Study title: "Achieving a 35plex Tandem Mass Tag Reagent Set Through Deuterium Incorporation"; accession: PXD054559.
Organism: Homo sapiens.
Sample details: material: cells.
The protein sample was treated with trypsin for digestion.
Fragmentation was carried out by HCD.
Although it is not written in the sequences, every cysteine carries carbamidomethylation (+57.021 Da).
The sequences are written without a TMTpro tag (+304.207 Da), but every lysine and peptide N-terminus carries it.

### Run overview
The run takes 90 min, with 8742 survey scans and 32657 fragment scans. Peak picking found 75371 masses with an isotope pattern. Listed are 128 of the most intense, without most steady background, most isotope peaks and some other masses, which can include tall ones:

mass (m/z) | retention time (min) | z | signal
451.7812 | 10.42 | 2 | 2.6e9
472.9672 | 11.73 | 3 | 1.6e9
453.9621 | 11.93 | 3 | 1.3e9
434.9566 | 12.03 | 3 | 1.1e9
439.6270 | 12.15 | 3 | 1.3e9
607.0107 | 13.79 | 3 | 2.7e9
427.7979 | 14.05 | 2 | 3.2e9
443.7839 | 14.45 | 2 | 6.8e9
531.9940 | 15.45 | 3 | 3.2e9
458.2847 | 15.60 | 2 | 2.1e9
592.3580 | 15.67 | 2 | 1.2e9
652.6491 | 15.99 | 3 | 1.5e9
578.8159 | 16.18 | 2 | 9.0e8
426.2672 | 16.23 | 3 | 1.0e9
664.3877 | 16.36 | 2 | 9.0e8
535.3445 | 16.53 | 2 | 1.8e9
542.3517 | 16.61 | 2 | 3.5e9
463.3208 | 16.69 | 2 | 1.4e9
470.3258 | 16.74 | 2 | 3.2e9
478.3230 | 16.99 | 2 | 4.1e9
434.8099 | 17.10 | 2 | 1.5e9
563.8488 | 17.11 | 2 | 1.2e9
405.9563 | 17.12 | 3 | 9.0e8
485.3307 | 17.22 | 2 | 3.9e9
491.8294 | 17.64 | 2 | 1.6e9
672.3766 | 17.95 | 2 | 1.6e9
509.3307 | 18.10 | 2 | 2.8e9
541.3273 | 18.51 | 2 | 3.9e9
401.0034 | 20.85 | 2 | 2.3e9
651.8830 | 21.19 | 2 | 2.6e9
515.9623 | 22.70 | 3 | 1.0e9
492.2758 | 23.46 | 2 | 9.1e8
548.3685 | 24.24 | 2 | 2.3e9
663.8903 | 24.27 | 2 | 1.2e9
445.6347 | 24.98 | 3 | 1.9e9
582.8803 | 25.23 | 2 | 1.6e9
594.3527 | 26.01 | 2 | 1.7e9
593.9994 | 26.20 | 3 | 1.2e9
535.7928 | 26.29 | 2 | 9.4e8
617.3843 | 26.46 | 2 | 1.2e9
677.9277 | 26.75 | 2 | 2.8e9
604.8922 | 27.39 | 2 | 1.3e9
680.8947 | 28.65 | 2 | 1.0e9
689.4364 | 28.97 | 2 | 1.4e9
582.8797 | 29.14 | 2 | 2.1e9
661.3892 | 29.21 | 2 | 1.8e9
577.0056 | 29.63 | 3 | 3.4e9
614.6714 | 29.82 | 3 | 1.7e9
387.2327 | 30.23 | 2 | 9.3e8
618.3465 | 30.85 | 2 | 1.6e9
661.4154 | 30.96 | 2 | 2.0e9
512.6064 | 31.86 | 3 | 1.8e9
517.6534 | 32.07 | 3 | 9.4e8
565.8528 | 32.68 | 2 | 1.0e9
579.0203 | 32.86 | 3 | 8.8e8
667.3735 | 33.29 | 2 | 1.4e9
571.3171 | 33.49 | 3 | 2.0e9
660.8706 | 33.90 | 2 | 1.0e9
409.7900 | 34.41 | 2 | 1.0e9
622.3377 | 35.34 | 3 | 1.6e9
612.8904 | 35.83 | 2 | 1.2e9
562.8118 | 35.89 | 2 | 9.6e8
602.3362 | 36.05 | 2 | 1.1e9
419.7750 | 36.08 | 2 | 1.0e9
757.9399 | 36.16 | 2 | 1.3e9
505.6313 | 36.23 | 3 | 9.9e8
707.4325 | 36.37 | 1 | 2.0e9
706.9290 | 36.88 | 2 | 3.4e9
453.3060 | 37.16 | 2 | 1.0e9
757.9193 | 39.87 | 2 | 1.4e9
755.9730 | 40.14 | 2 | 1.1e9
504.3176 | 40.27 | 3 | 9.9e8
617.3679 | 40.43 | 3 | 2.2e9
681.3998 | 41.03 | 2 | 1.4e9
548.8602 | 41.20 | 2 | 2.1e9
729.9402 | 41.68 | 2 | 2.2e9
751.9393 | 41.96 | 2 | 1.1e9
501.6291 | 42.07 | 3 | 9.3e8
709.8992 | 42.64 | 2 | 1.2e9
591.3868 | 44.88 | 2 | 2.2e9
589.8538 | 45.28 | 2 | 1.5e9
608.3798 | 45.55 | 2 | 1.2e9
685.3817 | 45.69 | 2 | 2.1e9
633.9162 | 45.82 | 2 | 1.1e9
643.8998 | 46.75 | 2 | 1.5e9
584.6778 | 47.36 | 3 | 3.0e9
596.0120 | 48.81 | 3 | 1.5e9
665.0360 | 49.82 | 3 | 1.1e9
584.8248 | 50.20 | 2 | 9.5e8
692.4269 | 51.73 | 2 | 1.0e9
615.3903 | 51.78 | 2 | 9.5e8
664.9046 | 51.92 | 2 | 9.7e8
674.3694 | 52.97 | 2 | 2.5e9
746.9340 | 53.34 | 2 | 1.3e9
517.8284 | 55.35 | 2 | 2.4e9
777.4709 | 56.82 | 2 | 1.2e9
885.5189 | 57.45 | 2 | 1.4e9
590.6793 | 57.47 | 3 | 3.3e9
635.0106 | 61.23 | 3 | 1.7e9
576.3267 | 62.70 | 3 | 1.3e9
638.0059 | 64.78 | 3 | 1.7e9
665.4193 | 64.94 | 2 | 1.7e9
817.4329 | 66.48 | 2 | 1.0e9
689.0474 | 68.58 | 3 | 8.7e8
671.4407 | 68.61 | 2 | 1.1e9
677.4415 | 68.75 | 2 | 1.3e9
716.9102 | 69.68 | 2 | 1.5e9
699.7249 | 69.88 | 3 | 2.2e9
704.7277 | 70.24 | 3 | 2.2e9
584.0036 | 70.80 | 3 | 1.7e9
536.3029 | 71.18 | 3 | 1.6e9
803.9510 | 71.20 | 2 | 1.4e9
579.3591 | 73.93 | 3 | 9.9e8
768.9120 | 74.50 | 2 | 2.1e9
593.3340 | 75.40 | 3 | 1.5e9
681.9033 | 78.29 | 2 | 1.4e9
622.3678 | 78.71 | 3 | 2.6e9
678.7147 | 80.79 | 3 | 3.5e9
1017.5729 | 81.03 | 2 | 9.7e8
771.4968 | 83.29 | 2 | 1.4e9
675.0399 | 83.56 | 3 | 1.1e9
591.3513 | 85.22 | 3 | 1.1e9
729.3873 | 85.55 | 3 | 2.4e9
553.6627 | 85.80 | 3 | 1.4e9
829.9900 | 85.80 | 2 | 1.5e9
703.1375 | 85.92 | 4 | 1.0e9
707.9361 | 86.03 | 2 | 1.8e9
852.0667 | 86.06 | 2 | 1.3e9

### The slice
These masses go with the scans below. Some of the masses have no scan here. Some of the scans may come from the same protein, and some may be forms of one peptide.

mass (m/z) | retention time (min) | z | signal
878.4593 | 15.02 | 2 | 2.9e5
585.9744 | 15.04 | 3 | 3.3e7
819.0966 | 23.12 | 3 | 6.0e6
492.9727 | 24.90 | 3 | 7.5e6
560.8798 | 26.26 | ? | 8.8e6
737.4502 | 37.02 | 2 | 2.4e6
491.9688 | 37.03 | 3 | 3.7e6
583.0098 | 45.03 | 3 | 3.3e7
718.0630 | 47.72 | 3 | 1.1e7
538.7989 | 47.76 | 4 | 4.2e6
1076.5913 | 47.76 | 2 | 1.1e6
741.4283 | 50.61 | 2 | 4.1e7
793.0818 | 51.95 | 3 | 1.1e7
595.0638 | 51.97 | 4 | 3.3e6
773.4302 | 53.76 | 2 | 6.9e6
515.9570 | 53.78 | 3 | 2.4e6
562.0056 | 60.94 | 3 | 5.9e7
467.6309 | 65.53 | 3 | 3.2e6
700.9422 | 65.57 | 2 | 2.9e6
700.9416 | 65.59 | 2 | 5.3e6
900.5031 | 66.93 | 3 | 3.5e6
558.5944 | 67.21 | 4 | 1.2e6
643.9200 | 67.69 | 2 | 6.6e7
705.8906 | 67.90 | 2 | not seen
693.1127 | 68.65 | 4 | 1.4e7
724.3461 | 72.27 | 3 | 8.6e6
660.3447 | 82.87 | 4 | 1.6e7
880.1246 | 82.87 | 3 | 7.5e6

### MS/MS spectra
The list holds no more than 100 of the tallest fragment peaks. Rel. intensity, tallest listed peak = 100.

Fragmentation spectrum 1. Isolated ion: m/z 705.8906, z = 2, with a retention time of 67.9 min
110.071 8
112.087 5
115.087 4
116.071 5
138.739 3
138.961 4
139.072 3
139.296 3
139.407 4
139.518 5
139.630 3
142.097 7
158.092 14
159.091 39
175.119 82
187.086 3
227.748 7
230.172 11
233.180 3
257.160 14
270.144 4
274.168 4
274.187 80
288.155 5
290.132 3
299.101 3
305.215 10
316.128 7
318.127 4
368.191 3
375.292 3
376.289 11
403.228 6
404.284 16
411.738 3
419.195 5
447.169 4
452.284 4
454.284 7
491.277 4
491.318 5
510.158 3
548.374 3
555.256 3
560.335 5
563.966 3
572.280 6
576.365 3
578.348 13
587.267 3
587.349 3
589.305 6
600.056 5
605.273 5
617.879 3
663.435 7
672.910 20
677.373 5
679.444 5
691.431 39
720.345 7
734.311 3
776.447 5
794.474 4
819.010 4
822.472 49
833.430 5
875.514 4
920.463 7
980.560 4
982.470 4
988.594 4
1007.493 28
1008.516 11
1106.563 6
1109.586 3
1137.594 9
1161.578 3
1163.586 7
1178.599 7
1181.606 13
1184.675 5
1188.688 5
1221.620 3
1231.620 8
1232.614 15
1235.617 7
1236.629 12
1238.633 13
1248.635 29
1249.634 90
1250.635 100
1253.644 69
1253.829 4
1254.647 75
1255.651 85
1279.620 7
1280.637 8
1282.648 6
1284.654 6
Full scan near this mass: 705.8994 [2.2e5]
Best match: VSSLMWEVR - 0.99
Peak labels:
m/z 112.09: immonium R-NH3
m/z 158.09: y(1)-NH3
m/z 159.09: immonium W
m/z 175.12: y(1)
m/z 257.16: y(2)-NH3
m/z 270.14: SSL-H2O internal
m/z 274.19: y(2)
m/z 288.16: SSL internal
m/z 305.22: intact tag
m/z 376.29: a(1)
m/z 403.23: y(3)
m/z 404.28: b(1)
m/z 419.20: SSLM internal
m/z 447.17: MWE internal
m/z 491.32: b(2)
m/z 560.34: b(3)-H2O
m/z 572.28: y(4)-NH3
m/z 578.35: b(3)
m/z 589.31: y(4)
m/z 663.44: a(4)
m/z 691.43: b(4)
m/z 720.35: y(5)
m/z 794.47: a(5)
m/z 822.47: b(5)
m/z 833.43: y(6)
m/z 920.46: y(7)
m/z 1007.49: y(8)
m/z 1137.59: b(7)

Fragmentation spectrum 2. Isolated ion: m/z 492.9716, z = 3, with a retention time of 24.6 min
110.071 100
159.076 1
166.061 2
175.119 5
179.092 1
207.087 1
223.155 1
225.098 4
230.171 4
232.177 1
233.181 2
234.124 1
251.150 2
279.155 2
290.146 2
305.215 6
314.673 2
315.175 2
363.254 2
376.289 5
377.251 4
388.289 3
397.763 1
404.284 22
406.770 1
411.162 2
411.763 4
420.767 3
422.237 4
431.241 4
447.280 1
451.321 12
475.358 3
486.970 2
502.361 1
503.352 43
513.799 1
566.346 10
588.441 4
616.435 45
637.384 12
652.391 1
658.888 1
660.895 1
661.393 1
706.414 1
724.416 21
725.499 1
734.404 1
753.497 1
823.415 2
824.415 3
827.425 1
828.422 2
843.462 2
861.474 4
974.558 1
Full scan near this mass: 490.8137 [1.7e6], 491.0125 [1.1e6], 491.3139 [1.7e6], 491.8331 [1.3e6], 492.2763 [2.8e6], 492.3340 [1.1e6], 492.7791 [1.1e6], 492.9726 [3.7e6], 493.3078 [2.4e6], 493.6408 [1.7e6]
Best match: VVLHSADK - 0.99
Peak labels:
m/z 110.07: immonium H
m/z 159.08: SA internal
m/z 207.09: HS-H2O internal
m/z 223.16: LH-CO internal
m/z 225.10: HS internal
m/z 251.15: LH internal
m/z 305.22: intact tag
m/z 376.29: a(1)
m/z 377.25: b(4)++
m/z 404.28: b(1)
m/z 411.16: HSAD internal
m/z 411.76: b(5)-H2O++
m/z 420.77: b(5)++
m/z 422.24: y(5)-H2O++
m/z 431.24: y(5)++
m/z 447.28: b(6)-H2O++
m/z 451.32: y(1)
m/z 475.36: a(2)
m/z 486.97: prec-H2O+++
m/z 503.35: b(2)
m/z 513.80: b(7)++
m/z 566.35: y(2)
m/z 588.44: a(3)
m/z 616.44: b(3)
m/z 637.38: y(3)
m/z 724.42: y(4)
m/z 725.50: a(4)
m/z 753.50: b(4)
m/z 843.46: y(5)-H2O
m/z 861.47: y(5)
m/z 974.56: y(6)

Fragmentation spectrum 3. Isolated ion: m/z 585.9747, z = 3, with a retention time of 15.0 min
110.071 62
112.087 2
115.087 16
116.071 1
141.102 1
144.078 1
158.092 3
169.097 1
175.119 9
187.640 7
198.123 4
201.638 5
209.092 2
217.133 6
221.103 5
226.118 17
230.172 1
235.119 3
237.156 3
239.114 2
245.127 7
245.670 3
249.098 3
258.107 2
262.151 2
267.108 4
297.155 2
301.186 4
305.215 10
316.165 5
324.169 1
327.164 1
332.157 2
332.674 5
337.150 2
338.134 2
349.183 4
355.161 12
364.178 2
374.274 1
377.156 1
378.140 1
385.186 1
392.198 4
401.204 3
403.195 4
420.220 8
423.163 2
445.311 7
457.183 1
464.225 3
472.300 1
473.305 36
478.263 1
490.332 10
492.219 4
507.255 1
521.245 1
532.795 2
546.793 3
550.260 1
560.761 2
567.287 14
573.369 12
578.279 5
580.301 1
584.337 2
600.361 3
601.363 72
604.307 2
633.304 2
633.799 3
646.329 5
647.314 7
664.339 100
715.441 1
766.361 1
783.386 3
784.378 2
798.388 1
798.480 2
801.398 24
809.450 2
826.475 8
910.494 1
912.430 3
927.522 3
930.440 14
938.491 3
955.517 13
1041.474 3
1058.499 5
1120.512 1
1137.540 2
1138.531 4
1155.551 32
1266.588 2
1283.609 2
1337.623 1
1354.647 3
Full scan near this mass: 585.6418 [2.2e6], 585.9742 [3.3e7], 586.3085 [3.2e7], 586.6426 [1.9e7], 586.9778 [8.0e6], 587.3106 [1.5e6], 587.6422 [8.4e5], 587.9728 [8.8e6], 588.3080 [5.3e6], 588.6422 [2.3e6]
Best match: PAQPQEHPFASSR - 0.99
Peak labels:
m/z 110.07: immonium H
m/z 112.09: immonium R-NH3
m/z 158.09: y(1)-NH3
m/z 175.12: y(1)
m/z 198.12: QP-CO internal
m/z 226.12: QP internal
m/z 235.12: HP internal
m/z 239.11: EH-CO internal
m/z 245.13: y(2)-NH3
m/z 249.10: EH-H2O internal
m/z 258.11: QE internal
m/z 262.15: y(2)
m/z 267.11: EH internal
m/z 297.16: AQP internal
m/z 305.22: intact tag
m/z 316.17: PFA internal
m/z 332.16: y(3)-NH3
m/z 332.67: y(6)++
m/z 337.15: PQE-H2O internal
m/z 349.18: y(3)
m/z 355.16: PQE internal
m/z 374.27: a(1)
m/z 392.20: y(7)-H2O++
m/z 401.20: y(7)++
m/z 403.20: y(4)-NH3
m/z 420.22: y(4)
m/z 445.31: a(2)
m/z 473.31: b(2)
m/z 492.22: PQEH internal
m/z 521.25: y(9)-NH3++
m/z 546.79: b(7)++
m/z 550.26: y(5)-NH3
m/z 567.29: y(5)
m/z 573.37: a(3)
m/z 578.28: y(10)++
m/z 580.30: prec-NH3+++
m/z 584.34: b(3)-NH3
m/z 601.36: b(3)
m/z 633.30: y(11)-H2O++
m/z 633.80: y(11)-NH3++
m/z 646.33: y(6)-H2O
m/z 647.31: y(6)-NH3
m/z 664.34: y(6)
m/z 783.39: y(7)-H2O
m/z 784.38: y(7)-NH3
m/z 798.48: a(5)
m/z 801.40: y(7)
m/z 809.45: b(5)-NH3
m/z 826.48: b(5)
m/z 912.43: y(8)-H2O
m/z 927.52: a(6)
m/z 930.44: y(8)
m/z 938.49: b(6)-NH3
m/z 955.52: b(6)
m/z 1041.47: y(9)-NH3
m/z 1058.50: y(9)
m/z 1137.54: y(10)-H2O
m/z 1138.53: y(10)-NH3
m/z 1155.55: y(10)
m/z 1266.59: y(11)-NH3
m/z 1283.61: y(11)
m/z 1337.62: y(12)-NH3
m/z 1354.65: y(12)

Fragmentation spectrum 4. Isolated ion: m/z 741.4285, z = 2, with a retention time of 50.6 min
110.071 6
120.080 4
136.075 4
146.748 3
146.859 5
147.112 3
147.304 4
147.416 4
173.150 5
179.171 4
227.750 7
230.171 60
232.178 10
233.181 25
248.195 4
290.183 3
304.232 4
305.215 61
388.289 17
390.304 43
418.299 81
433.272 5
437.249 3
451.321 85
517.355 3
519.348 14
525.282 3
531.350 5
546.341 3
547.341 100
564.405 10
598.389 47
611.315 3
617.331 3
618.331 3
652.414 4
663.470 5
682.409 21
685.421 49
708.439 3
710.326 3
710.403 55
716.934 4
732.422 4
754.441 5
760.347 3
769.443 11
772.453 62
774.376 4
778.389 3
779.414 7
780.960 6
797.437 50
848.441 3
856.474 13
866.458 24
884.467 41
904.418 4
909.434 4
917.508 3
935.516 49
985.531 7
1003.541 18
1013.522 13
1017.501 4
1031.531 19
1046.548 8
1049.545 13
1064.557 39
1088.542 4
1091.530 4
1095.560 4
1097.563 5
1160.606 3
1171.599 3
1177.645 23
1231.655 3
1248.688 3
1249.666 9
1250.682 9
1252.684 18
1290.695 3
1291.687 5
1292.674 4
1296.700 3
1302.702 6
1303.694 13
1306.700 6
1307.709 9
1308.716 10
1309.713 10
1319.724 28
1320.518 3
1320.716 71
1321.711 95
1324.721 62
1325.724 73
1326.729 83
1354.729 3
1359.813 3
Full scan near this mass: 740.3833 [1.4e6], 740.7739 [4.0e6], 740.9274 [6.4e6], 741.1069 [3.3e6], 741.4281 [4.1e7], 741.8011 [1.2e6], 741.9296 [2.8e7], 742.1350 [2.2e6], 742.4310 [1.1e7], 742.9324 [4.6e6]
Best match: LEYSSFK - 0.99
Peak labels:
m/z 120.08: immonium F
m/z 136.08: immonium Y
m/z 305.22: intact tag
m/z 390.30: a(1)
m/z 418.30: b(1)
m/z 451.32: y(1)
m/z 519.35: a(2)
m/z 547.34: b(2)
m/z 598.39: y(2)
m/z 682.41: a(3)
m/z 685.42: y(3)
m/z 710.40: b(3)
m/z 732.42: prec-H2O++
m/z 754.44: y(4)-H2O
m/z 769.44: a(4)
m/z 772.45: y(4)
m/z 797.44: b(4)
m/z 856.47: a(5)
m/z 866.46: b(5)-H2O
m/z 884.47: b(5)
m/z 917.51: y(5)-H2O
m/z 935.52: y(5)
m/z 1003.54: a(6)
m/z 1013.52: b(6)-H2O
m/z 1031.53: b(6)
m/z 1046.55: y(6)-H2O
m/z 1064.56: y(6)

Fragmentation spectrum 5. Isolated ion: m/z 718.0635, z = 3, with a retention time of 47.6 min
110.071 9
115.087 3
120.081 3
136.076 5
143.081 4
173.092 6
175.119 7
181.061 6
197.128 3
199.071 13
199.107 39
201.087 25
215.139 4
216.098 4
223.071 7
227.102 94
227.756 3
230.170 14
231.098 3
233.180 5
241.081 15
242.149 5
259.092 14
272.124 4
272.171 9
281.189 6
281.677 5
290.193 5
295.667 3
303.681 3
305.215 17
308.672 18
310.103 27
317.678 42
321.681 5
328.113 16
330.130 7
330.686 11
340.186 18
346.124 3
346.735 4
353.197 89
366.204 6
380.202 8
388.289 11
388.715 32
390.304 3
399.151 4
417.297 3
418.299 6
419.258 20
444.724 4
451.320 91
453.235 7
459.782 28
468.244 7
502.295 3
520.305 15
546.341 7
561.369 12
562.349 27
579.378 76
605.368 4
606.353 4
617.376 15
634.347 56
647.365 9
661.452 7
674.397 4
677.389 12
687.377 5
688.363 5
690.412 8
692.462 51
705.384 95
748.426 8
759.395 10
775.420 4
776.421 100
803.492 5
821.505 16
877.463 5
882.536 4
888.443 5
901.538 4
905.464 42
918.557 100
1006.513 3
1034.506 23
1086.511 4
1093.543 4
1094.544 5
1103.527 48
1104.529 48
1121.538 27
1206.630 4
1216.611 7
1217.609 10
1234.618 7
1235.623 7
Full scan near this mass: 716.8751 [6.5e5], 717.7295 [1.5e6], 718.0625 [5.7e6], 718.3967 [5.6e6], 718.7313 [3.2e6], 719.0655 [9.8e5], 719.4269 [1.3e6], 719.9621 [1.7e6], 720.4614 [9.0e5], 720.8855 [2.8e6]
Best match: NTNAAEESLPEIQK - 0.99
Peak labels:
m/z 115.09: AA-CO internal
m/z 143.08: AA internal
m/z 173.09: AE-CO internal
m/z 199.11: PE-CO internal
m/z 201.09: AE internal
m/z 216.10: TN internal
m/z 227.10: PE internal
m/z 231.10: EE-CO internal
m/z 241.08: EE-H2O internal
m/z 242.15: IQ internal
m/z 259.09: EE internal
m/z 272.12: AAE internal
m/z 281.68: y(2)-NH3++
m/z 290.19: y(2)++
m/z 305.22: intact tag
m/z 328.11: EES-H2O internal
m/z 330.13: AEE internal
m/z 340.19: LPE internal
m/z 346.12: EES internal
m/z 346.74: y(3)++
m/z 419.26: b(1)
m/z 451.32: y(1)
m/z 459.78: y(5)++
m/z 468.24: PEIQ internal
m/z 502.30: b(2)-H2O
m/z 520.31: b(2)
m/z 561.37: y(2)-H2O
m/z 562.35: y(2)-NH3
m/z 579.38: y(2)
m/z 606.35: a(3)
m/z 634.35: b(3)
m/z 677.39: a(4)
m/z 687.38: b(4)-H2O
m/z 688.36: b(4)-NH3
m/z 692.46: y(3)
m/z 705.38: b(4)
m/z 748.43: a(5)
m/z 759.40: b(5)-NH3
m/z 776.42: b(5)
m/z 803.49: y(4)-H2O
m/z 821.51: y(4)
m/z 888.44: b(6)-NH3
m/z 901.54: y(5)-NH3
m/z 905.46: b(6)
m/z 918.56: y(5)
m/z 1006.51: a(7)
m/z 1034.51: b(7)
m/z 1093.54: a(8)
m/z 1103.53: b(8)-H2O
m/z 1104.53: b(8)-H2O iso1
m/z 1121.54: b(8)
m/z 1206.63: a(9)
m/z 1216.61: b(9)-H2O
m/z 1217.61: b(9)-H2O iso1
m/z 1234.62: b(9)
m/z 1235.62: b(9) iso1

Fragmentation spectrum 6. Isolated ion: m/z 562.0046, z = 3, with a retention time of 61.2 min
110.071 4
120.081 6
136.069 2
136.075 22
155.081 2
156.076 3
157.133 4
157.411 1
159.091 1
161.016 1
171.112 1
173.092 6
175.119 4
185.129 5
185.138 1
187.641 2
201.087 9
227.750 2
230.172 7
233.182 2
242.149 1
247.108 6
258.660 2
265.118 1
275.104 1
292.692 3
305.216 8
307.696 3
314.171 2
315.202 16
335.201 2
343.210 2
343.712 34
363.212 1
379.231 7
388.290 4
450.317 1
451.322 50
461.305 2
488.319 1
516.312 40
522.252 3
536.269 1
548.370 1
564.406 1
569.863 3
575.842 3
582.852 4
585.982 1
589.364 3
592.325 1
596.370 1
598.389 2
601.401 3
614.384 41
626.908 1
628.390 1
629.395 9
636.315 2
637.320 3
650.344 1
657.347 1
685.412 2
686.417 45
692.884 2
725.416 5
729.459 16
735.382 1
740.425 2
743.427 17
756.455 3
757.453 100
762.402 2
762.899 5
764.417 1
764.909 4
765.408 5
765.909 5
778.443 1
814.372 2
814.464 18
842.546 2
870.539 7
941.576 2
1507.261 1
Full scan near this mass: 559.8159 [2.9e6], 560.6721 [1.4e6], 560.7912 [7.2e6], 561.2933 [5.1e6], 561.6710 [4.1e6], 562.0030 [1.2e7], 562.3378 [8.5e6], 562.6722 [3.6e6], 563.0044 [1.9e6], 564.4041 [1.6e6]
Best match: PNLGAIAEYK - 0.99
Peak labels:
m/z 136.08: immonium Y
m/z 157.13: AI-CO internal
m/z 171.11: LG internal
m/z 173.09: AE-CO internal
m/z 185.13: AI internal
m/z 201.09: AE internal
m/z 242.15: LGA internal
m/z 305.22: intact tag
m/z 307.70: y(2)++
m/z 314.17: IAE internal
m/z 363.21: y(3)-H2O++
m/z 451.32: y(1)
m/z 488.32: a(2)
m/z 516.31: b(2)
m/z 575.84: y(8)-H2O++
m/z 596.37: y(2)-H2O
m/z 601.40: a(3)
m/z 614.38: y(2)
m/z 629.40: b(3)
m/z 686.42: b(4)
m/z 725.42: y(3)-H2O
m/z 729.46: a(5)
m/z 740.43: b(5)-NH3
m/z 743.43: y(3)
m/z 757.45: b(5)
m/z 814.46: y(4)
m/z 842.55: a(6)
m/z 870.54: b(6)
m/z 941.58: b(7)

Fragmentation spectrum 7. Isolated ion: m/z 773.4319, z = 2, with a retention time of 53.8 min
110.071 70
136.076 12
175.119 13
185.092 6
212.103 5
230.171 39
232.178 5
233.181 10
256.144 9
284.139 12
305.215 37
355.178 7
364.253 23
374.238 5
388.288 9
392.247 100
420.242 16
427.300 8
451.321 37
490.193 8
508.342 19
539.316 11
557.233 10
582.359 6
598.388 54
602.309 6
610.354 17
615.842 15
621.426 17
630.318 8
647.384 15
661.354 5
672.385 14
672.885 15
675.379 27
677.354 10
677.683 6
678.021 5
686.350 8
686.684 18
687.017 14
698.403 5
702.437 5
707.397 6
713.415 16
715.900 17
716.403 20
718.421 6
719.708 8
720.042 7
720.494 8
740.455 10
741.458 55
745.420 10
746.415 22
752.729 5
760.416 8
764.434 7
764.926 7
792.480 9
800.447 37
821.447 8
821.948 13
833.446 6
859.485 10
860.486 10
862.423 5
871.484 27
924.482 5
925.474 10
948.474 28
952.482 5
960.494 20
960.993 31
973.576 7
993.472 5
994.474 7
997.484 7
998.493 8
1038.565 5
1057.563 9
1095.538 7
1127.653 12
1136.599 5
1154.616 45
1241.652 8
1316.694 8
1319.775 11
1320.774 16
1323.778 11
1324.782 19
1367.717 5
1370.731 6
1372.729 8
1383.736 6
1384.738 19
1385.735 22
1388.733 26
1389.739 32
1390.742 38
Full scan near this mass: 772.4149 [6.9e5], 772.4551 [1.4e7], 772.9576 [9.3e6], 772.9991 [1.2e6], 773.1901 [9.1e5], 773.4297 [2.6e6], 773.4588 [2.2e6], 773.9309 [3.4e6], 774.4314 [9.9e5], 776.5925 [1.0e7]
Best match: SPWASDFK - 0.99
Peak labels:
m/z 305.22: intact tag
m/z 355.18: PWA internal
m/z 364.25: a(1)
m/z 392.25: b(1)
m/z 451.32: y(1)
m/z 557.23: PWASD internal
m/z 598.39: y(2)
m/z 647.38: a(3)
m/z 675.38: b(3)
m/z 713.42: y(3)
m/z 718.42: a(4)
m/z 746.42: b(4)
m/z 800.45: y(4)
m/z 833.45: b(5)
m/z 871.48: y(5)
m/z 948.47: b(6)
m/z 1057.56: y(6)
m/z 1095.54: b(7)
m/z 1136.60: y(7)-H2O
m/z 1154.62: y(7)

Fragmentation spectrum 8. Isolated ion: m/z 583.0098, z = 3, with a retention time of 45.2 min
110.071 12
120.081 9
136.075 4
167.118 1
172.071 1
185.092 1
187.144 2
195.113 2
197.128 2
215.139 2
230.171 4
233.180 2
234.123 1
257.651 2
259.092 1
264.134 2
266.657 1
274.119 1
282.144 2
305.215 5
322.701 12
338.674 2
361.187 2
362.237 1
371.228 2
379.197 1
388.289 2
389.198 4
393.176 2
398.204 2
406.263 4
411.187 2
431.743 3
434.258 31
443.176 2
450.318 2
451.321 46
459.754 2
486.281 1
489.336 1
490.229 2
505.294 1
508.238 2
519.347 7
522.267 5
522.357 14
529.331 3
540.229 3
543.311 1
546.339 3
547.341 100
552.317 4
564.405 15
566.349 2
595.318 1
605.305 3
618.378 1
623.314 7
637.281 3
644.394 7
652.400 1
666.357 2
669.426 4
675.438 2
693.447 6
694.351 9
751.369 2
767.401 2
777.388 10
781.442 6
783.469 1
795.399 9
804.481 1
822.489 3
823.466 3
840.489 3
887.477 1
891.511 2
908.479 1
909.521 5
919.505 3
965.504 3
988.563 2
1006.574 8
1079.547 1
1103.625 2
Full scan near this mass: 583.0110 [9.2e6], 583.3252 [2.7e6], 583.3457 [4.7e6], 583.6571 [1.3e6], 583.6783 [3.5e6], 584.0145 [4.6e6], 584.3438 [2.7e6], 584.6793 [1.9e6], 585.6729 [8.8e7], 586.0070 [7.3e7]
Best match: ELPPPSEEIK - 0.99
Peak labels:
m/z 167.12: PP-CO internal
m/z 185.09: PS internal
m/z 195.11: PP internal
m/z 259.09: EE internal
m/z 264.13: PPS-H2O internal
m/z 282.14: PPS internal
m/z 305.22: intact tag
m/z 379.20: PPPS internal
m/z 406.26: a(1)
m/z 411.19: PPSE internal
m/z 434.26: b(1)
m/z 443.18: PSEE internal
m/z 451.32: y(1)
m/z 508.24: PPPSE internal
m/z 519.35: a(2)
m/z 529.33: b(2)-H2O
m/z 540.23: PPSEE internal
m/z 543.31: y(7)-H2O++
m/z 547.34: b(2)
m/z 552.32: y(7)++
m/z 564.41: y(2)
m/z 637.28: PPPSEE internal
m/z 644.39: b(3)
m/z 675.44: y(3)-H2O
m/z 693.45: y(3)
m/z 804.48: y(4)-H2O
m/z 822.49: y(4)
m/z 891.51: y(5)-H2O
m/z 909.52: y(5)
m/z 988.56: y(6)-H2O
m/z 1006.57: y(6)
m/z 1103.63: y(7)

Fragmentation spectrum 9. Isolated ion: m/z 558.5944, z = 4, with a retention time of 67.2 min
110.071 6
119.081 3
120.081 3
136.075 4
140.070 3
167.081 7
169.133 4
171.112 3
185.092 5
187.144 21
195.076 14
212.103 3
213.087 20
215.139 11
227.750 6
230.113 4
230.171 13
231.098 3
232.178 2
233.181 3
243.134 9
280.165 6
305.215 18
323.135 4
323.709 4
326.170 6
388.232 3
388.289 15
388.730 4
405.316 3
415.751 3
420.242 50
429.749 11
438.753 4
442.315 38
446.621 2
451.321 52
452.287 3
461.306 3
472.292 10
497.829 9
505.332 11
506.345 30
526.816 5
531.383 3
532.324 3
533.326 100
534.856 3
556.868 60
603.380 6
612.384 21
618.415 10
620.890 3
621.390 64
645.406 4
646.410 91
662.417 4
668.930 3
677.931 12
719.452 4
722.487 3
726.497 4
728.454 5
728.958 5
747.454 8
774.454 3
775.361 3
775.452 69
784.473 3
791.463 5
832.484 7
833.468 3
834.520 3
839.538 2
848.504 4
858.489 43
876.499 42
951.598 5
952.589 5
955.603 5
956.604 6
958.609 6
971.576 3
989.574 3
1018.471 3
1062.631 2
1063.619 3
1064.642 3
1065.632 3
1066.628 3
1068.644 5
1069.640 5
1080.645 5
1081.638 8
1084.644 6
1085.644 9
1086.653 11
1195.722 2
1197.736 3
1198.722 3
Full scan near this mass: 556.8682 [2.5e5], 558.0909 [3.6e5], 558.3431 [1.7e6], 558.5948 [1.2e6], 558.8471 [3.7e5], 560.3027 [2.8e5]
Best match: DLLETIETQKK as its M+1 isotope - 0.99
Peak labels:
m/z 187.14: TI-CO internal
m/z 212.10: TQ-H2O internal
m/z 213.09: ET-H2O internal
m/z 215.14: TI internal
m/z 230.11: TQ internal
m/z 231.10: ET internal
m/z 243.13: LE internal
m/z 305.22: intact tag
m/z 420.24: b(1)
m/z 442.32: y(2)++
m/z 451.32: y(1)
m/z 452.29: y(6)+++
m/z 497.83: y(3)-NH3++
m/z 505.33: a(2)
m/z 506.35: y(3)++
m/z 533.33: b(2)
m/z 556.87: y(4)++
m/z 612.38: y(5)-H2O++
m/z 618.42: a(3)
m/z 621.39: y(5)++
m/z 646.41: b(3)
m/z 662.42: TQK internal
m/z 668.93: y(6)-H2O++
m/z 677.93: y(6)++
m/z 719.45: y(7)-H2O++
m/z 728.45: y(7)++
m/z 728.96: y(7)++ iso1
m/z 747.45: a(4)
m/z 775.45: b(4)
m/z 791.46: ETQK internal
m/z 848.50: a(5)
m/z 858.49: b(5)-H2O
m/z 876.50: b(5)
m/z 971.58: b(6)-H2O

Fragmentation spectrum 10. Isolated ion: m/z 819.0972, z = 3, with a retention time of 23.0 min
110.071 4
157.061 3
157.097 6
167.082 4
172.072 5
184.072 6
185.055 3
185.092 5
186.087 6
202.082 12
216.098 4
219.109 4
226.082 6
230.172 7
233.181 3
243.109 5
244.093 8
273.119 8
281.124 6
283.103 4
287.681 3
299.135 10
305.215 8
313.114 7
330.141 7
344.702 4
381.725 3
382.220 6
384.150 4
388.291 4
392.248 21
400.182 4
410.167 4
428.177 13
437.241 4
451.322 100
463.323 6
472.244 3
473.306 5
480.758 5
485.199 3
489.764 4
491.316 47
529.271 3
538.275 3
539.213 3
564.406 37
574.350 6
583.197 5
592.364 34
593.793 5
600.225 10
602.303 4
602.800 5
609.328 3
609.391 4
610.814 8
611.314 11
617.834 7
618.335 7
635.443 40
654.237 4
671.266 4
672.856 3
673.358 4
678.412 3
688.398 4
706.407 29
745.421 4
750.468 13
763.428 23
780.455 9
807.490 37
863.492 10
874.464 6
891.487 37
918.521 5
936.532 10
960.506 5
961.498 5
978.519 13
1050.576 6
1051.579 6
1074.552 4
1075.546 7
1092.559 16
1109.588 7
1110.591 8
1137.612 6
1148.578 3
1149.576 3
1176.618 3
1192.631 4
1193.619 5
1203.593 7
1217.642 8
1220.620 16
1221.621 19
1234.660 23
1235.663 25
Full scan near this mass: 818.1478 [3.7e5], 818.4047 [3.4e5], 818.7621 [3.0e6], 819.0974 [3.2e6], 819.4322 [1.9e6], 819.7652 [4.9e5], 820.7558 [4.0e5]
Best match: SVTNGQSNQPSNEGDAIK as its M+1 isotope - 0.99
Peak labels:
m/z 157.10: PS-CO internal
m/z 167.08: PS-H2O internal
m/z 172.07: NG internal
m/z 184.07: SN-H2O internal
m/z 185.09: PS internal
m/z 186.09: GQ internal
m/z 202.08: SN internal
m/z 216.10: TN internal
m/z 226.08: NE-H2O internal
m/z 243.11: NQ internal
m/z 244.09: NE internal
m/z 273.12: TNG internal
m/z 281.12: PSN-H2O internal
m/z 299.14: PSN internal
m/z 305.22: intact tag
m/z 330.14: QSN internal
m/z 392.25: b(1)
m/z 428.18: PSNE internal
m/z 451.32: y(1)
m/z 463.32: a(2)
m/z 473.31: b(2)-H2O
m/z 485.20: PSNEG internal
m/z 491.32: b(2)
m/z 564.41: y(2)
m/z 574.35: b(3)-H2O
m/z 592.36: b(3)
m/z 600.23: PSNEGD internal
m/z 617.83: y(9)++
m/z 618.34: y(9)++ iso1
m/z 635.44: y(3)
m/z 672.86: y(10)-H2O++
m/z 673.36: y(10)-H2O++ iso1
m/z 678.41: a(4)
m/z 688.40: b(4)-H2O
m/z 706.41: b(4)
m/z 745.42: b(5)-H2O
m/z 750.47: y(4)
m/z 763.43: b(5)
m/z 807.49: y(5)
m/z 863.49: a(6)
m/z 874.46: b(6)-NH3
m/z 891.49: b(6)
m/z 918.52: y(6)-H2O
m/z 936.53: y(6)
m/z 960.51: b(7)-H2O
m/z 961.50: b(7)-NH3
m/z 978.52: b(7)
m/z 1050.58: y(7)
m/z 1051.58: y(7) iso1
m/z 1074.55: b(8)-H2O
m/z 1075.55: b(8)-H2O iso1
m/z 1092.56: b(8)
m/z 1137.61: y(8)
m/z 1192.63: a(9)
m/z 1203.59: b(9)-NH3
m/z 1217.64: y(9)-NH3
m/z 1220.62: b(9)
m/z 1221.62: b(9) iso1
m/z 1234.66: y(9)
m/z 1235.66: y(9) iso1

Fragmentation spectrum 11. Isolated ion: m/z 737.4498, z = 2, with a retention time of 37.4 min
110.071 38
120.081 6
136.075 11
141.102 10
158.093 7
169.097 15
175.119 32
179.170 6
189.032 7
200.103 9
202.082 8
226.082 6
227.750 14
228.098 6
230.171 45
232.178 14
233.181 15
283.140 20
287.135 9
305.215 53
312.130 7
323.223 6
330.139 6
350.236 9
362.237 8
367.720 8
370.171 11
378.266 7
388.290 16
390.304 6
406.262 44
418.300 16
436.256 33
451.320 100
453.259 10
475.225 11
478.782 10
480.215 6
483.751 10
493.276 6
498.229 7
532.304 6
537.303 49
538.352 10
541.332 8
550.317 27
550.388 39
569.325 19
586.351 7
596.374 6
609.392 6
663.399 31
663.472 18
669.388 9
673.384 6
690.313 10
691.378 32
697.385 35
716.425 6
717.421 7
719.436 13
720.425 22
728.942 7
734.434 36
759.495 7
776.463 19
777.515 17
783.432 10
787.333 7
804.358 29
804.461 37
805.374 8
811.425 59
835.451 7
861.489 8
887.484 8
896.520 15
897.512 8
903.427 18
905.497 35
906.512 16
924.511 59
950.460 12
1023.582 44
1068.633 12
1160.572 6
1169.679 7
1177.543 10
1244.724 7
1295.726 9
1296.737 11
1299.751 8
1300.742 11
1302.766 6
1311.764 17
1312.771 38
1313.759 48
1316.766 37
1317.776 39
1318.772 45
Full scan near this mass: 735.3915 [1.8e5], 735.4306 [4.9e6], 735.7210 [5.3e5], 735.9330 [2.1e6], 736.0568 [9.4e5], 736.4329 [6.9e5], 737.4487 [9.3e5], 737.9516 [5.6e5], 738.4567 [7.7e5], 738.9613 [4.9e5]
Best match: TYQNLVK - 0.99
Peak labels:
m/z 136.08: immonium Y
m/z 305.22: intact tag
m/z 378.27: a(1)
m/z 406.26: b(1)
m/z 451.32: y(1)
m/z 541.33: a(2)
m/z 550.39: y(2)
m/z 569.33: b(2)
m/z 663.47: y(3)
m/z 669.39: a(3)
m/z 697.39: b(3)
m/z 728.94: prec-NH3++
m/z 777.52: y(4)
m/z 783.43: a(4)
m/z 811.43: b(4)
m/z 896.52: a(5)
m/z 924.51: b(5)
m/z 1023.58: b(6)
m/z 1068.63: y(6)

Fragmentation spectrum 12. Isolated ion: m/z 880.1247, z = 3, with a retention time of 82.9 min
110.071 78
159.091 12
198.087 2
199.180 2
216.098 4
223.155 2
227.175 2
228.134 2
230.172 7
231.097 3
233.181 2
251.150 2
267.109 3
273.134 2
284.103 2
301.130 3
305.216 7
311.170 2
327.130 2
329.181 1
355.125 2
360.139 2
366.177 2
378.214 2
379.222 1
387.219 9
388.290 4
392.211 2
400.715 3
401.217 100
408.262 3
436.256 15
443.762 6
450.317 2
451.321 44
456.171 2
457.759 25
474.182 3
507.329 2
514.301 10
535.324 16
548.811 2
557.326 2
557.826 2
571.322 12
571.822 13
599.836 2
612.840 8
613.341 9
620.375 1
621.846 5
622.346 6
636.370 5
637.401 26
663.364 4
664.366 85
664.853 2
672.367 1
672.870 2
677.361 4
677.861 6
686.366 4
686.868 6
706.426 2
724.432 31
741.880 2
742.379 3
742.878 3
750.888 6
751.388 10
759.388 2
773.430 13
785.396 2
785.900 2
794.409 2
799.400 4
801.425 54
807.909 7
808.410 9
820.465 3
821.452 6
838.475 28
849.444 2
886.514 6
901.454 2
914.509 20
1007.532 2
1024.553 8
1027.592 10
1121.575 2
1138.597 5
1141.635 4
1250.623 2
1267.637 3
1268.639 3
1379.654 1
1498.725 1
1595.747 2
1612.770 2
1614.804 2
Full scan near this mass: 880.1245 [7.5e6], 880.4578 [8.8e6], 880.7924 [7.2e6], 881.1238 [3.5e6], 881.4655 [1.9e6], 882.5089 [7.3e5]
Best match: MVEHILNTEENWNSWK - 0.99
Peak labels:
m/z 110.07: immonium H
m/z 159.09: immonium W
m/z 198.09: NT-H2O internal
m/z 199.18: IL-CO internal
m/z 216.10: NT internal
m/z 223.16: HI-CO internal
m/z 227.18: IL internal
m/z 228.13: LN internal
m/z 231.10: TE internal
m/z 251.15: HI internal
m/z 267.11: EH internal
m/z 273.13: NW-CO internal
m/z 301.13: NW internal
m/z 305.22: intact tag
m/z 311.17: LNT-H2O internal
m/z 329.18: LNT internal
m/z 360.14: TEE internal
m/z 366.18: VEH internal
m/z 392.21: b(4)-H2O++
m/z 401.22: b(4)++
m/z 408.26: a(1)
m/z 436.26: b(1)
m/z 451.32: y(1)
m/z 457.76: b(5)++
m/z 474.18: NTEE internal
m/z 507.33: a(2)
m/z 514.30: b(6)++
m/z 535.32: b(2)
m/z 571.32: b(7)++
m/z 571.82: b(7)++ iso1
m/z 612.84: b(8)-H2O++
m/z 613.34: b(8)-H2O++ iso1
m/z 620.38: y(2)-NH3
m/z 621.85: b(8)++
m/z 622.35: b(8)++ iso1
m/z 636.37: a(3)
m/z 637.40: y(2)
m/z 664.37: b(3)
m/z 677.36: b(9)-H2O++
m/z 677.86: b(9)-H2O++ iso1
m/z 686.37: b(9)++
m/z 686.87: b(9)++ iso1
m/z 706.43: y(3)-H2O
m/z 724.43: y(3)
m/z 741.88: b(10)-H2O++
m/z 742.38: b(10)-NH3++
m/z 742.88: b(10)-NH3++ iso1
m/z 750.89: b(10)++
m/z 751.39: b(10)++ iso1
m/z 773.43: a(4)
m/z 799.40: b(11)-NH3++
m/z 801.43: b(4)
m/z 807.91: b(11)++
m/z 808.41: b(11)++ iso1
m/z 820.47: y(4)-H2O
m/z 821.45: y(4)-NH3
m/z 838.48: y(4)
m/z 886.51: a(5)
m/z 914.51: b(5)
m/z 1007.53: y(5)-NH3
m/z 1024.55: y(5)
m/z 1027.59: b(6)
m/z 1121.58: y(6)-NH3
m/z 1138.60: y(6)
m/z 1141.64: b(7)
m/z 1250.62: y(7)-NH3
m/z 1267.64: y(7)
m/z 1268.64: y(7) iso1
m/z 1379.65: y(8)-NH3
m/z 1614.80: b(11)

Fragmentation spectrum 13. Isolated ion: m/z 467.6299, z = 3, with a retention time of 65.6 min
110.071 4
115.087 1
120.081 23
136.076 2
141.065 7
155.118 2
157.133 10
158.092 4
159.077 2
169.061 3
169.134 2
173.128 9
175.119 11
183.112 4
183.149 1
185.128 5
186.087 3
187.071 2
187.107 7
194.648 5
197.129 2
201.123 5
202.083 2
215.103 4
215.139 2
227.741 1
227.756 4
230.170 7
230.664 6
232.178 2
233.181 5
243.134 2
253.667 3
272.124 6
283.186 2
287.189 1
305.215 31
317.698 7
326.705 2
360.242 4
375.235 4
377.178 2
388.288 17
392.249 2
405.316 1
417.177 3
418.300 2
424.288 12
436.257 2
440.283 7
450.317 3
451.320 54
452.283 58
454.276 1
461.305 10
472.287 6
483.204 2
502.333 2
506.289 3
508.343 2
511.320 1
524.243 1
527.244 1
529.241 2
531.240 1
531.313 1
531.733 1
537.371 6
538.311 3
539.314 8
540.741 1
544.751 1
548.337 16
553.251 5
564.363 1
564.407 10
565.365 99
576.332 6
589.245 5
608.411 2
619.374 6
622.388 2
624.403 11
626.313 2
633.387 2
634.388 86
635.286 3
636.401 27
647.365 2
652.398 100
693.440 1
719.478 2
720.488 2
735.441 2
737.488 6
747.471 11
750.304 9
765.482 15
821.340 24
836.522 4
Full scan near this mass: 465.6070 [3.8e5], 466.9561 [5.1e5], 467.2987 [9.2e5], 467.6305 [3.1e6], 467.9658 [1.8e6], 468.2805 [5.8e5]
Best match: FLSLANK - 0.99
Peak labels:
m/z 120.08: immonium F
m/z 157.13: LA-CO internal
m/z 158.09: AN-CO internal
m/z 173.13: LS-CO internal
m/z 183.11: LS-H2O internal
m/z 185.13: LA internal
m/z 186.09: AN internal
m/z 201.12: LS internal
m/z 283.19: y(2)++
m/z 305.22: intact tag
m/z 424.29: a(1)
m/z 451.32: y(1)
m/z 452.28: b(1)
m/z 537.37: a(2)
m/z 548.34: y(2)-NH3
m/z 565.37: b(2)
m/z 619.37: y(3)-NH3
m/z 624.40: a(3)
m/z 634.39: b(3)-H2O
m/z 636.40: y(3)
m/z 652.40: b(3)
m/z 737.49: a(4)
m/z 747.47: b(4)-H2O
m/z 765.48: b(4)
m/z 836.52: b(5)

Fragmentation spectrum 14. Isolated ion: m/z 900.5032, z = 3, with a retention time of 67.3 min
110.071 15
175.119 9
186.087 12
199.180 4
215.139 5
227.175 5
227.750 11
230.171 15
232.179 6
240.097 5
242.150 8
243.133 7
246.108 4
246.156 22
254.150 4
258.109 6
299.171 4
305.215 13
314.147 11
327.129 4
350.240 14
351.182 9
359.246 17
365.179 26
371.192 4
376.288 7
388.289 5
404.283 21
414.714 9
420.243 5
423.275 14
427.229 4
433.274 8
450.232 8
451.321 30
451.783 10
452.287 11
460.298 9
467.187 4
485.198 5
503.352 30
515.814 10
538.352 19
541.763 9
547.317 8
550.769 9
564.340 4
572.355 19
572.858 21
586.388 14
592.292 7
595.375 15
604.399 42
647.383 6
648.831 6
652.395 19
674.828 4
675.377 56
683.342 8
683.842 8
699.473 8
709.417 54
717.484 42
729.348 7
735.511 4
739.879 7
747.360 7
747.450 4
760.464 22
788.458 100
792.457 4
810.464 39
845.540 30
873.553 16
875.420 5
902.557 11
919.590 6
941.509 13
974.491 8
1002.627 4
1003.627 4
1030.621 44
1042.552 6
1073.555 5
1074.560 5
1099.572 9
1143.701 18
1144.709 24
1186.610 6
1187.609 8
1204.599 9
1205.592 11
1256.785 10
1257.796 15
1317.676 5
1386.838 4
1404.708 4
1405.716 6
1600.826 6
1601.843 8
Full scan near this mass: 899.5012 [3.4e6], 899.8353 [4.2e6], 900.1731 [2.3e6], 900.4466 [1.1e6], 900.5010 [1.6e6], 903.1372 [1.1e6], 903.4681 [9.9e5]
Best match: VVTLQGQIIEQSGTMTGGGSK - 0.99
Peak labels:
m/z 246.11: SGT internal
m/z 299.17: LQG internal
m/z 305.22: intact tag
m/z 314.15: QGQ internal
m/z 371.19: IEQ internal
m/z 376.29: a(1)
m/z 404.28: b(1)
m/z 427.23: LQGQ internal
m/z 451.32: y(1)
m/z 503.35: b(2)
m/z 538.35: y(2)
m/z 586.39: b(3)-H2O
m/z 595.38: y(3)
m/z 604.40: b(3)
m/z 648.83: y(11)-H2O++
m/z 652.40: y(4)
m/z 699.47: b(4)-H2O
m/z 709.42: y(5)
m/z 717.48: b(4)
m/z 792.46: y(6)-H2O
m/z 810.46: y(6)
m/z 845.54: b(5)
m/z 902.56: b(6)
m/z 941.51: y(7)
m/z 1002.63: a(7)
m/z 1003.63: a(7) iso1
m/z 1030.62: b(7)
m/z 1042.55: y(8)
m/z 1099.57: y(9)
m/z 1143.70: b(8)
m/z 1144.71: b(8) iso1
m/z 1186.61: y(10)
m/z 1187.61: y(10) iso1
m/z 1256.79: b(9)
m/z 1257.80: b(9) iso1

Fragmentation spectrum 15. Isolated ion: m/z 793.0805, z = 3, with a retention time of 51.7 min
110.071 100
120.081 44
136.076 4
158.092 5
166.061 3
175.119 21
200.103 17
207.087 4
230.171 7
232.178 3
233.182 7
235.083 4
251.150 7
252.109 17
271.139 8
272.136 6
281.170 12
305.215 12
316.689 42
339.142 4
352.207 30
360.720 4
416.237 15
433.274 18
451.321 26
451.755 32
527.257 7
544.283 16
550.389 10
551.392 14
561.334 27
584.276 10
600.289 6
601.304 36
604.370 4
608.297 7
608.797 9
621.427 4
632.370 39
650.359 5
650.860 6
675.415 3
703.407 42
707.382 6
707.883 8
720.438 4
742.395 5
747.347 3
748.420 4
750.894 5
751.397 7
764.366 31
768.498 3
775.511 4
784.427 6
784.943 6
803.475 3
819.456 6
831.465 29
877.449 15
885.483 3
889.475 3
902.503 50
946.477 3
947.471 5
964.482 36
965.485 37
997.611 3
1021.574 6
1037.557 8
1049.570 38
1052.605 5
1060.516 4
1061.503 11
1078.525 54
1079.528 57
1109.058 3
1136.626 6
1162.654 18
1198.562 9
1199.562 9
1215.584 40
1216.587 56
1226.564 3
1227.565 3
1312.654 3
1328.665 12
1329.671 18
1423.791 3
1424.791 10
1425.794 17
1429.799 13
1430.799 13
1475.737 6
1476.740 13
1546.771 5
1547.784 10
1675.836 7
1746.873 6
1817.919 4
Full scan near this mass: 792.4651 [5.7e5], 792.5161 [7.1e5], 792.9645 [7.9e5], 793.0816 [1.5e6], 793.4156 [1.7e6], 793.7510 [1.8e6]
Best match: QQAAQAFIHNSLYGPGTNR - 0.99
Peak labels:
m/z 110.07: immonium H
m/z 120.08: immonium F
m/z 136.08: immonium Y
m/z 158.09: y(1)-NH3
m/z 175.12: y(1)
m/z 200.10: QA internal
m/z 251.15: IH internal
m/z 252.11: HN internal
m/z 271.14: QAA internal
m/z 272.14: y(2)-NH3
m/z 305.22: intact tag
m/z 339.14: HNS internal
m/z 433.27: b(1)
m/z 527.26: y(5)-NH3
m/z 544.28: y(5)
m/z 561.33: b(2)
m/z 584.28: y(6)-NH3
m/z 601.30: y(6)
m/z 604.37: a(3)
m/z 608.30: y(11)++
m/z 608.80: y(11)++ iso1
m/z 632.37: b(3)
m/z 650.36: b(9)++
m/z 650.86: b(9)++ iso1
m/z 675.42: a(4)
m/z 703.41: b(4)
m/z 707.38: b(10)++
m/z 707.88: b(10)++ iso1
m/z 747.35: y(7)-NH3
m/z 750.89: b(11)++
m/z 751.40: b(11)++ iso1
m/z 764.37: y(7)
m/z 831.47: b(5)
m/z 877.45: y(8)
m/z 885.48: b(6)-NH3
m/z 902.50: b(6)
m/z 946.48: y(9)-H2O
m/z 964.48: y(9)
m/z 965.49: y(9) iso1
m/z 1021.57: a(7)
m/z 1049.57: b(7)
m/z 1060.52: y(10)-H2O
m/z 1061.50: y(10)-NH3
m/z 1078.53: y(10)
m/z 1079.53: y(10) iso1
m/z 1162.65: b(8)
m/z 1198.56: y(11)-NH3
m/z 1199.56: y(11)-NH3 iso1
m/z 1215.58: y(11)
m/z 1216.59: y(11) iso1
m/z 1328.67: y(12)
m/z 1329.67: y(12) iso1
m/z 1475.74: y(13)
m/z 1546.77: y(14)

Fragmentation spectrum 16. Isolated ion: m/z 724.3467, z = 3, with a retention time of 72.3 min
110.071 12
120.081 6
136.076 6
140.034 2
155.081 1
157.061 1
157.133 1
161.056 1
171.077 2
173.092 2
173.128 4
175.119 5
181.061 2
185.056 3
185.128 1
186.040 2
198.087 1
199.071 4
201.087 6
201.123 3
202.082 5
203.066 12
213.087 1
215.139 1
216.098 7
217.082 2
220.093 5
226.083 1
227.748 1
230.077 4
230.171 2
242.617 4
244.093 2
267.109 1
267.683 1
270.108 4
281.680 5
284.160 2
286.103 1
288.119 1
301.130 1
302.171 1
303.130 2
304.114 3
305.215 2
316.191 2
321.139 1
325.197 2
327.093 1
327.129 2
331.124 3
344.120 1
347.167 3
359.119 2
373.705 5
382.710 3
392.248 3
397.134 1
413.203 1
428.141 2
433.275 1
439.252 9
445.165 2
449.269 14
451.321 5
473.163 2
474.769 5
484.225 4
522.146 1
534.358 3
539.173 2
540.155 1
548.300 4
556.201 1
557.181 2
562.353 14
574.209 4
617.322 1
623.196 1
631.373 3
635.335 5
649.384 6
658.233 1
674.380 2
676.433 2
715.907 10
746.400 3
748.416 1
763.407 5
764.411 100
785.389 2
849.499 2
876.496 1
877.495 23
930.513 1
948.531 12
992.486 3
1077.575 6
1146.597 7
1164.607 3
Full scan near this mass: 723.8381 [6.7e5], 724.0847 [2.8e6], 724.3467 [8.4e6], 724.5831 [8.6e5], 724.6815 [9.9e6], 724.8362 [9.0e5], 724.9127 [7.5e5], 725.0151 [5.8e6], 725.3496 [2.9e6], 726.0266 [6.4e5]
Best match: SGLSDLAESLTNDNETNS - 0.99
Peak labels:
m/z 157.13: LA-CO internal
m/z 173.09: AE-CO internal
m/z 173.13: LS-CO internal
m/z 185.13: LA internal
m/z 198.09: TN-H2O internal
m/z 199.07: ES-H2O internal
m/z 201.09: AE internal
m/z 201.12: LS internal
m/z 202.08: y(2)-H2O
m/z 203.07: y(2)-NH3
m/z 215.14: LT internal
m/z 216.10: TN internal
m/z 217.08: ES internal
m/z 220.09: y(2)
m/z 226.08: NE-H2O internal
m/z 230.08: ND internal
m/z 244.09: NE internal
m/z 270.11: AES-H2O internal
m/z 284.16: SLT-H2O internal
m/z 288.12: AES internal
m/z 302.17: SLT internal
m/z 303.13: y(3)-H2O
m/z 304.11: y(3)-NH3
m/z 305.22: intact tag
m/z 321.14: y(3)
m/z 331.12: TND internal
m/z 344.12: NDN internal
m/z 359.12: DNE internal
m/z 392.25: b(1)
m/z 445.17: TNDN internal
m/z 449.27: b(2)
m/z 473.16: NDNE internal
m/z 534.36: a(3)
m/z 562.35: b(3)
m/z 631.37: b(4)-H2O
m/z 649.38: b(4)
m/z 746.40: b(5)-H2O
m/z 764.41: b(5)
m/z 849.50: a(6)
m/z 877.50: b(6)
m/z 930.51: b(7)-H2O
m/z 948.53: b(7)
m/z 1077.58: b(8)
m/z 1146.60: b(9)-H2O
m/z 1164.61: b(9)

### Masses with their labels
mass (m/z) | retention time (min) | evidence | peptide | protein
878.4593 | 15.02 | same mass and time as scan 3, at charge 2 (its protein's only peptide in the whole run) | PAQPQEHPFASSR | SEC23B (rests on one peptide)
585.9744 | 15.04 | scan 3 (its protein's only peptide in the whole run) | PAQPQEHPFASSR | SEC23B (rests on one peptide)
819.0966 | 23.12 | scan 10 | SVTNGQSNQPSNEGDAIK as its M+1 isotope | KIF15
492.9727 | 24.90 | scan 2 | VVLHSADK | KIF15
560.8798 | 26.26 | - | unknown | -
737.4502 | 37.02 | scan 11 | TYQNLVK | PHIP
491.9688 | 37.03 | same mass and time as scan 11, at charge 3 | TYQNLVK | PHIP
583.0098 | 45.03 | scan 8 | ELPPPSEEIK | THOC1
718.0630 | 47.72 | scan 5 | NTNAAEESLPEIQK | SMC4
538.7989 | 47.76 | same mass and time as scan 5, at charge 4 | NTNAAEESLPEIQK | SMC4
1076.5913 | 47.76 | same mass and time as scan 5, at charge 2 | NTNAAEESLPEIQK | SMC4
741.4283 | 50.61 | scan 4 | LEYSSFK | KIF15
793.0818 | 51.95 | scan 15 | QQAAQAFIHNSLYGPGTNR | NOL7
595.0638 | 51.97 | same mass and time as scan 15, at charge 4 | QQAAQAFIHNSLYGPGTNR | NOL7
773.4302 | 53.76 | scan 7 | SPWASDFK | MAP1A
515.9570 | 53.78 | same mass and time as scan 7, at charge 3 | SPWASDFK | MAP1A
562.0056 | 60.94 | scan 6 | PNLGAIAEYK | SMC4
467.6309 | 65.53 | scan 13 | FLSLANK | NOL7 (or a close relative)
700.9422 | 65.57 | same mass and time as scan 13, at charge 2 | FLSLANK | NOL7 (or a close relative)
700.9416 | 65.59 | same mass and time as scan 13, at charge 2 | FLSLANK | NOL7 (or a close relative)
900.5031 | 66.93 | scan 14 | VVTLQGQIIEQSGTMTGGGSK | SMC4
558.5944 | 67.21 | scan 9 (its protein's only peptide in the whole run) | DLLETIETQKK as its M+1 isotope | GCC1 (rests on one peptide)
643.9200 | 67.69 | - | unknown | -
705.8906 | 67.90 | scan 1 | VSSLMWEVR | PHIP
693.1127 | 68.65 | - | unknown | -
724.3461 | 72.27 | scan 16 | SGLSDLAESLTNDNETNS | THOC1
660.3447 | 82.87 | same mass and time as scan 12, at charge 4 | MVEHILNTEENWNSWK | THOC1
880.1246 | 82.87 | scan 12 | MVEHILNTEENWNSWK | THOC1

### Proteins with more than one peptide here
- Scans 1 and 11: 2 peptides of PH-interacting protein (PHIP, Q8WWQ0). These scans cover residues 59-65 and 1221-1229 of its 1821 residues.
- Scans 2, 4 and 10: 3 peptides of Kinesin-like protein KIF15 (KIF15, Q9NS87). These scans cover residues 11-28, 805-812 and 819-825 of its 1388 residues.
- Scans 5, 6 and 14: 3 peptides of Structural maintenance of chromosomes protein 4 (SMC4, Q9NTJ3). These scans cover residues 737-757, 975-988 and 1088-1097 of its 1288 residues.
- Scans 8, 12 and 16: 3 peptides of THO complex subunit 1 (THOC1, Q96FV9). These scans cover residues 377-392, 532-541 and 640-657 of its 657 residues.
- Scans 13 and 15: 2 peptides of U3 small nucleolar RNA-associated protein NOL7 (NOL7, Q9UMY1). These scans cover residues 187-205 and 211-217 of its 257 residues. 1 of the peptides could also come from a close relative.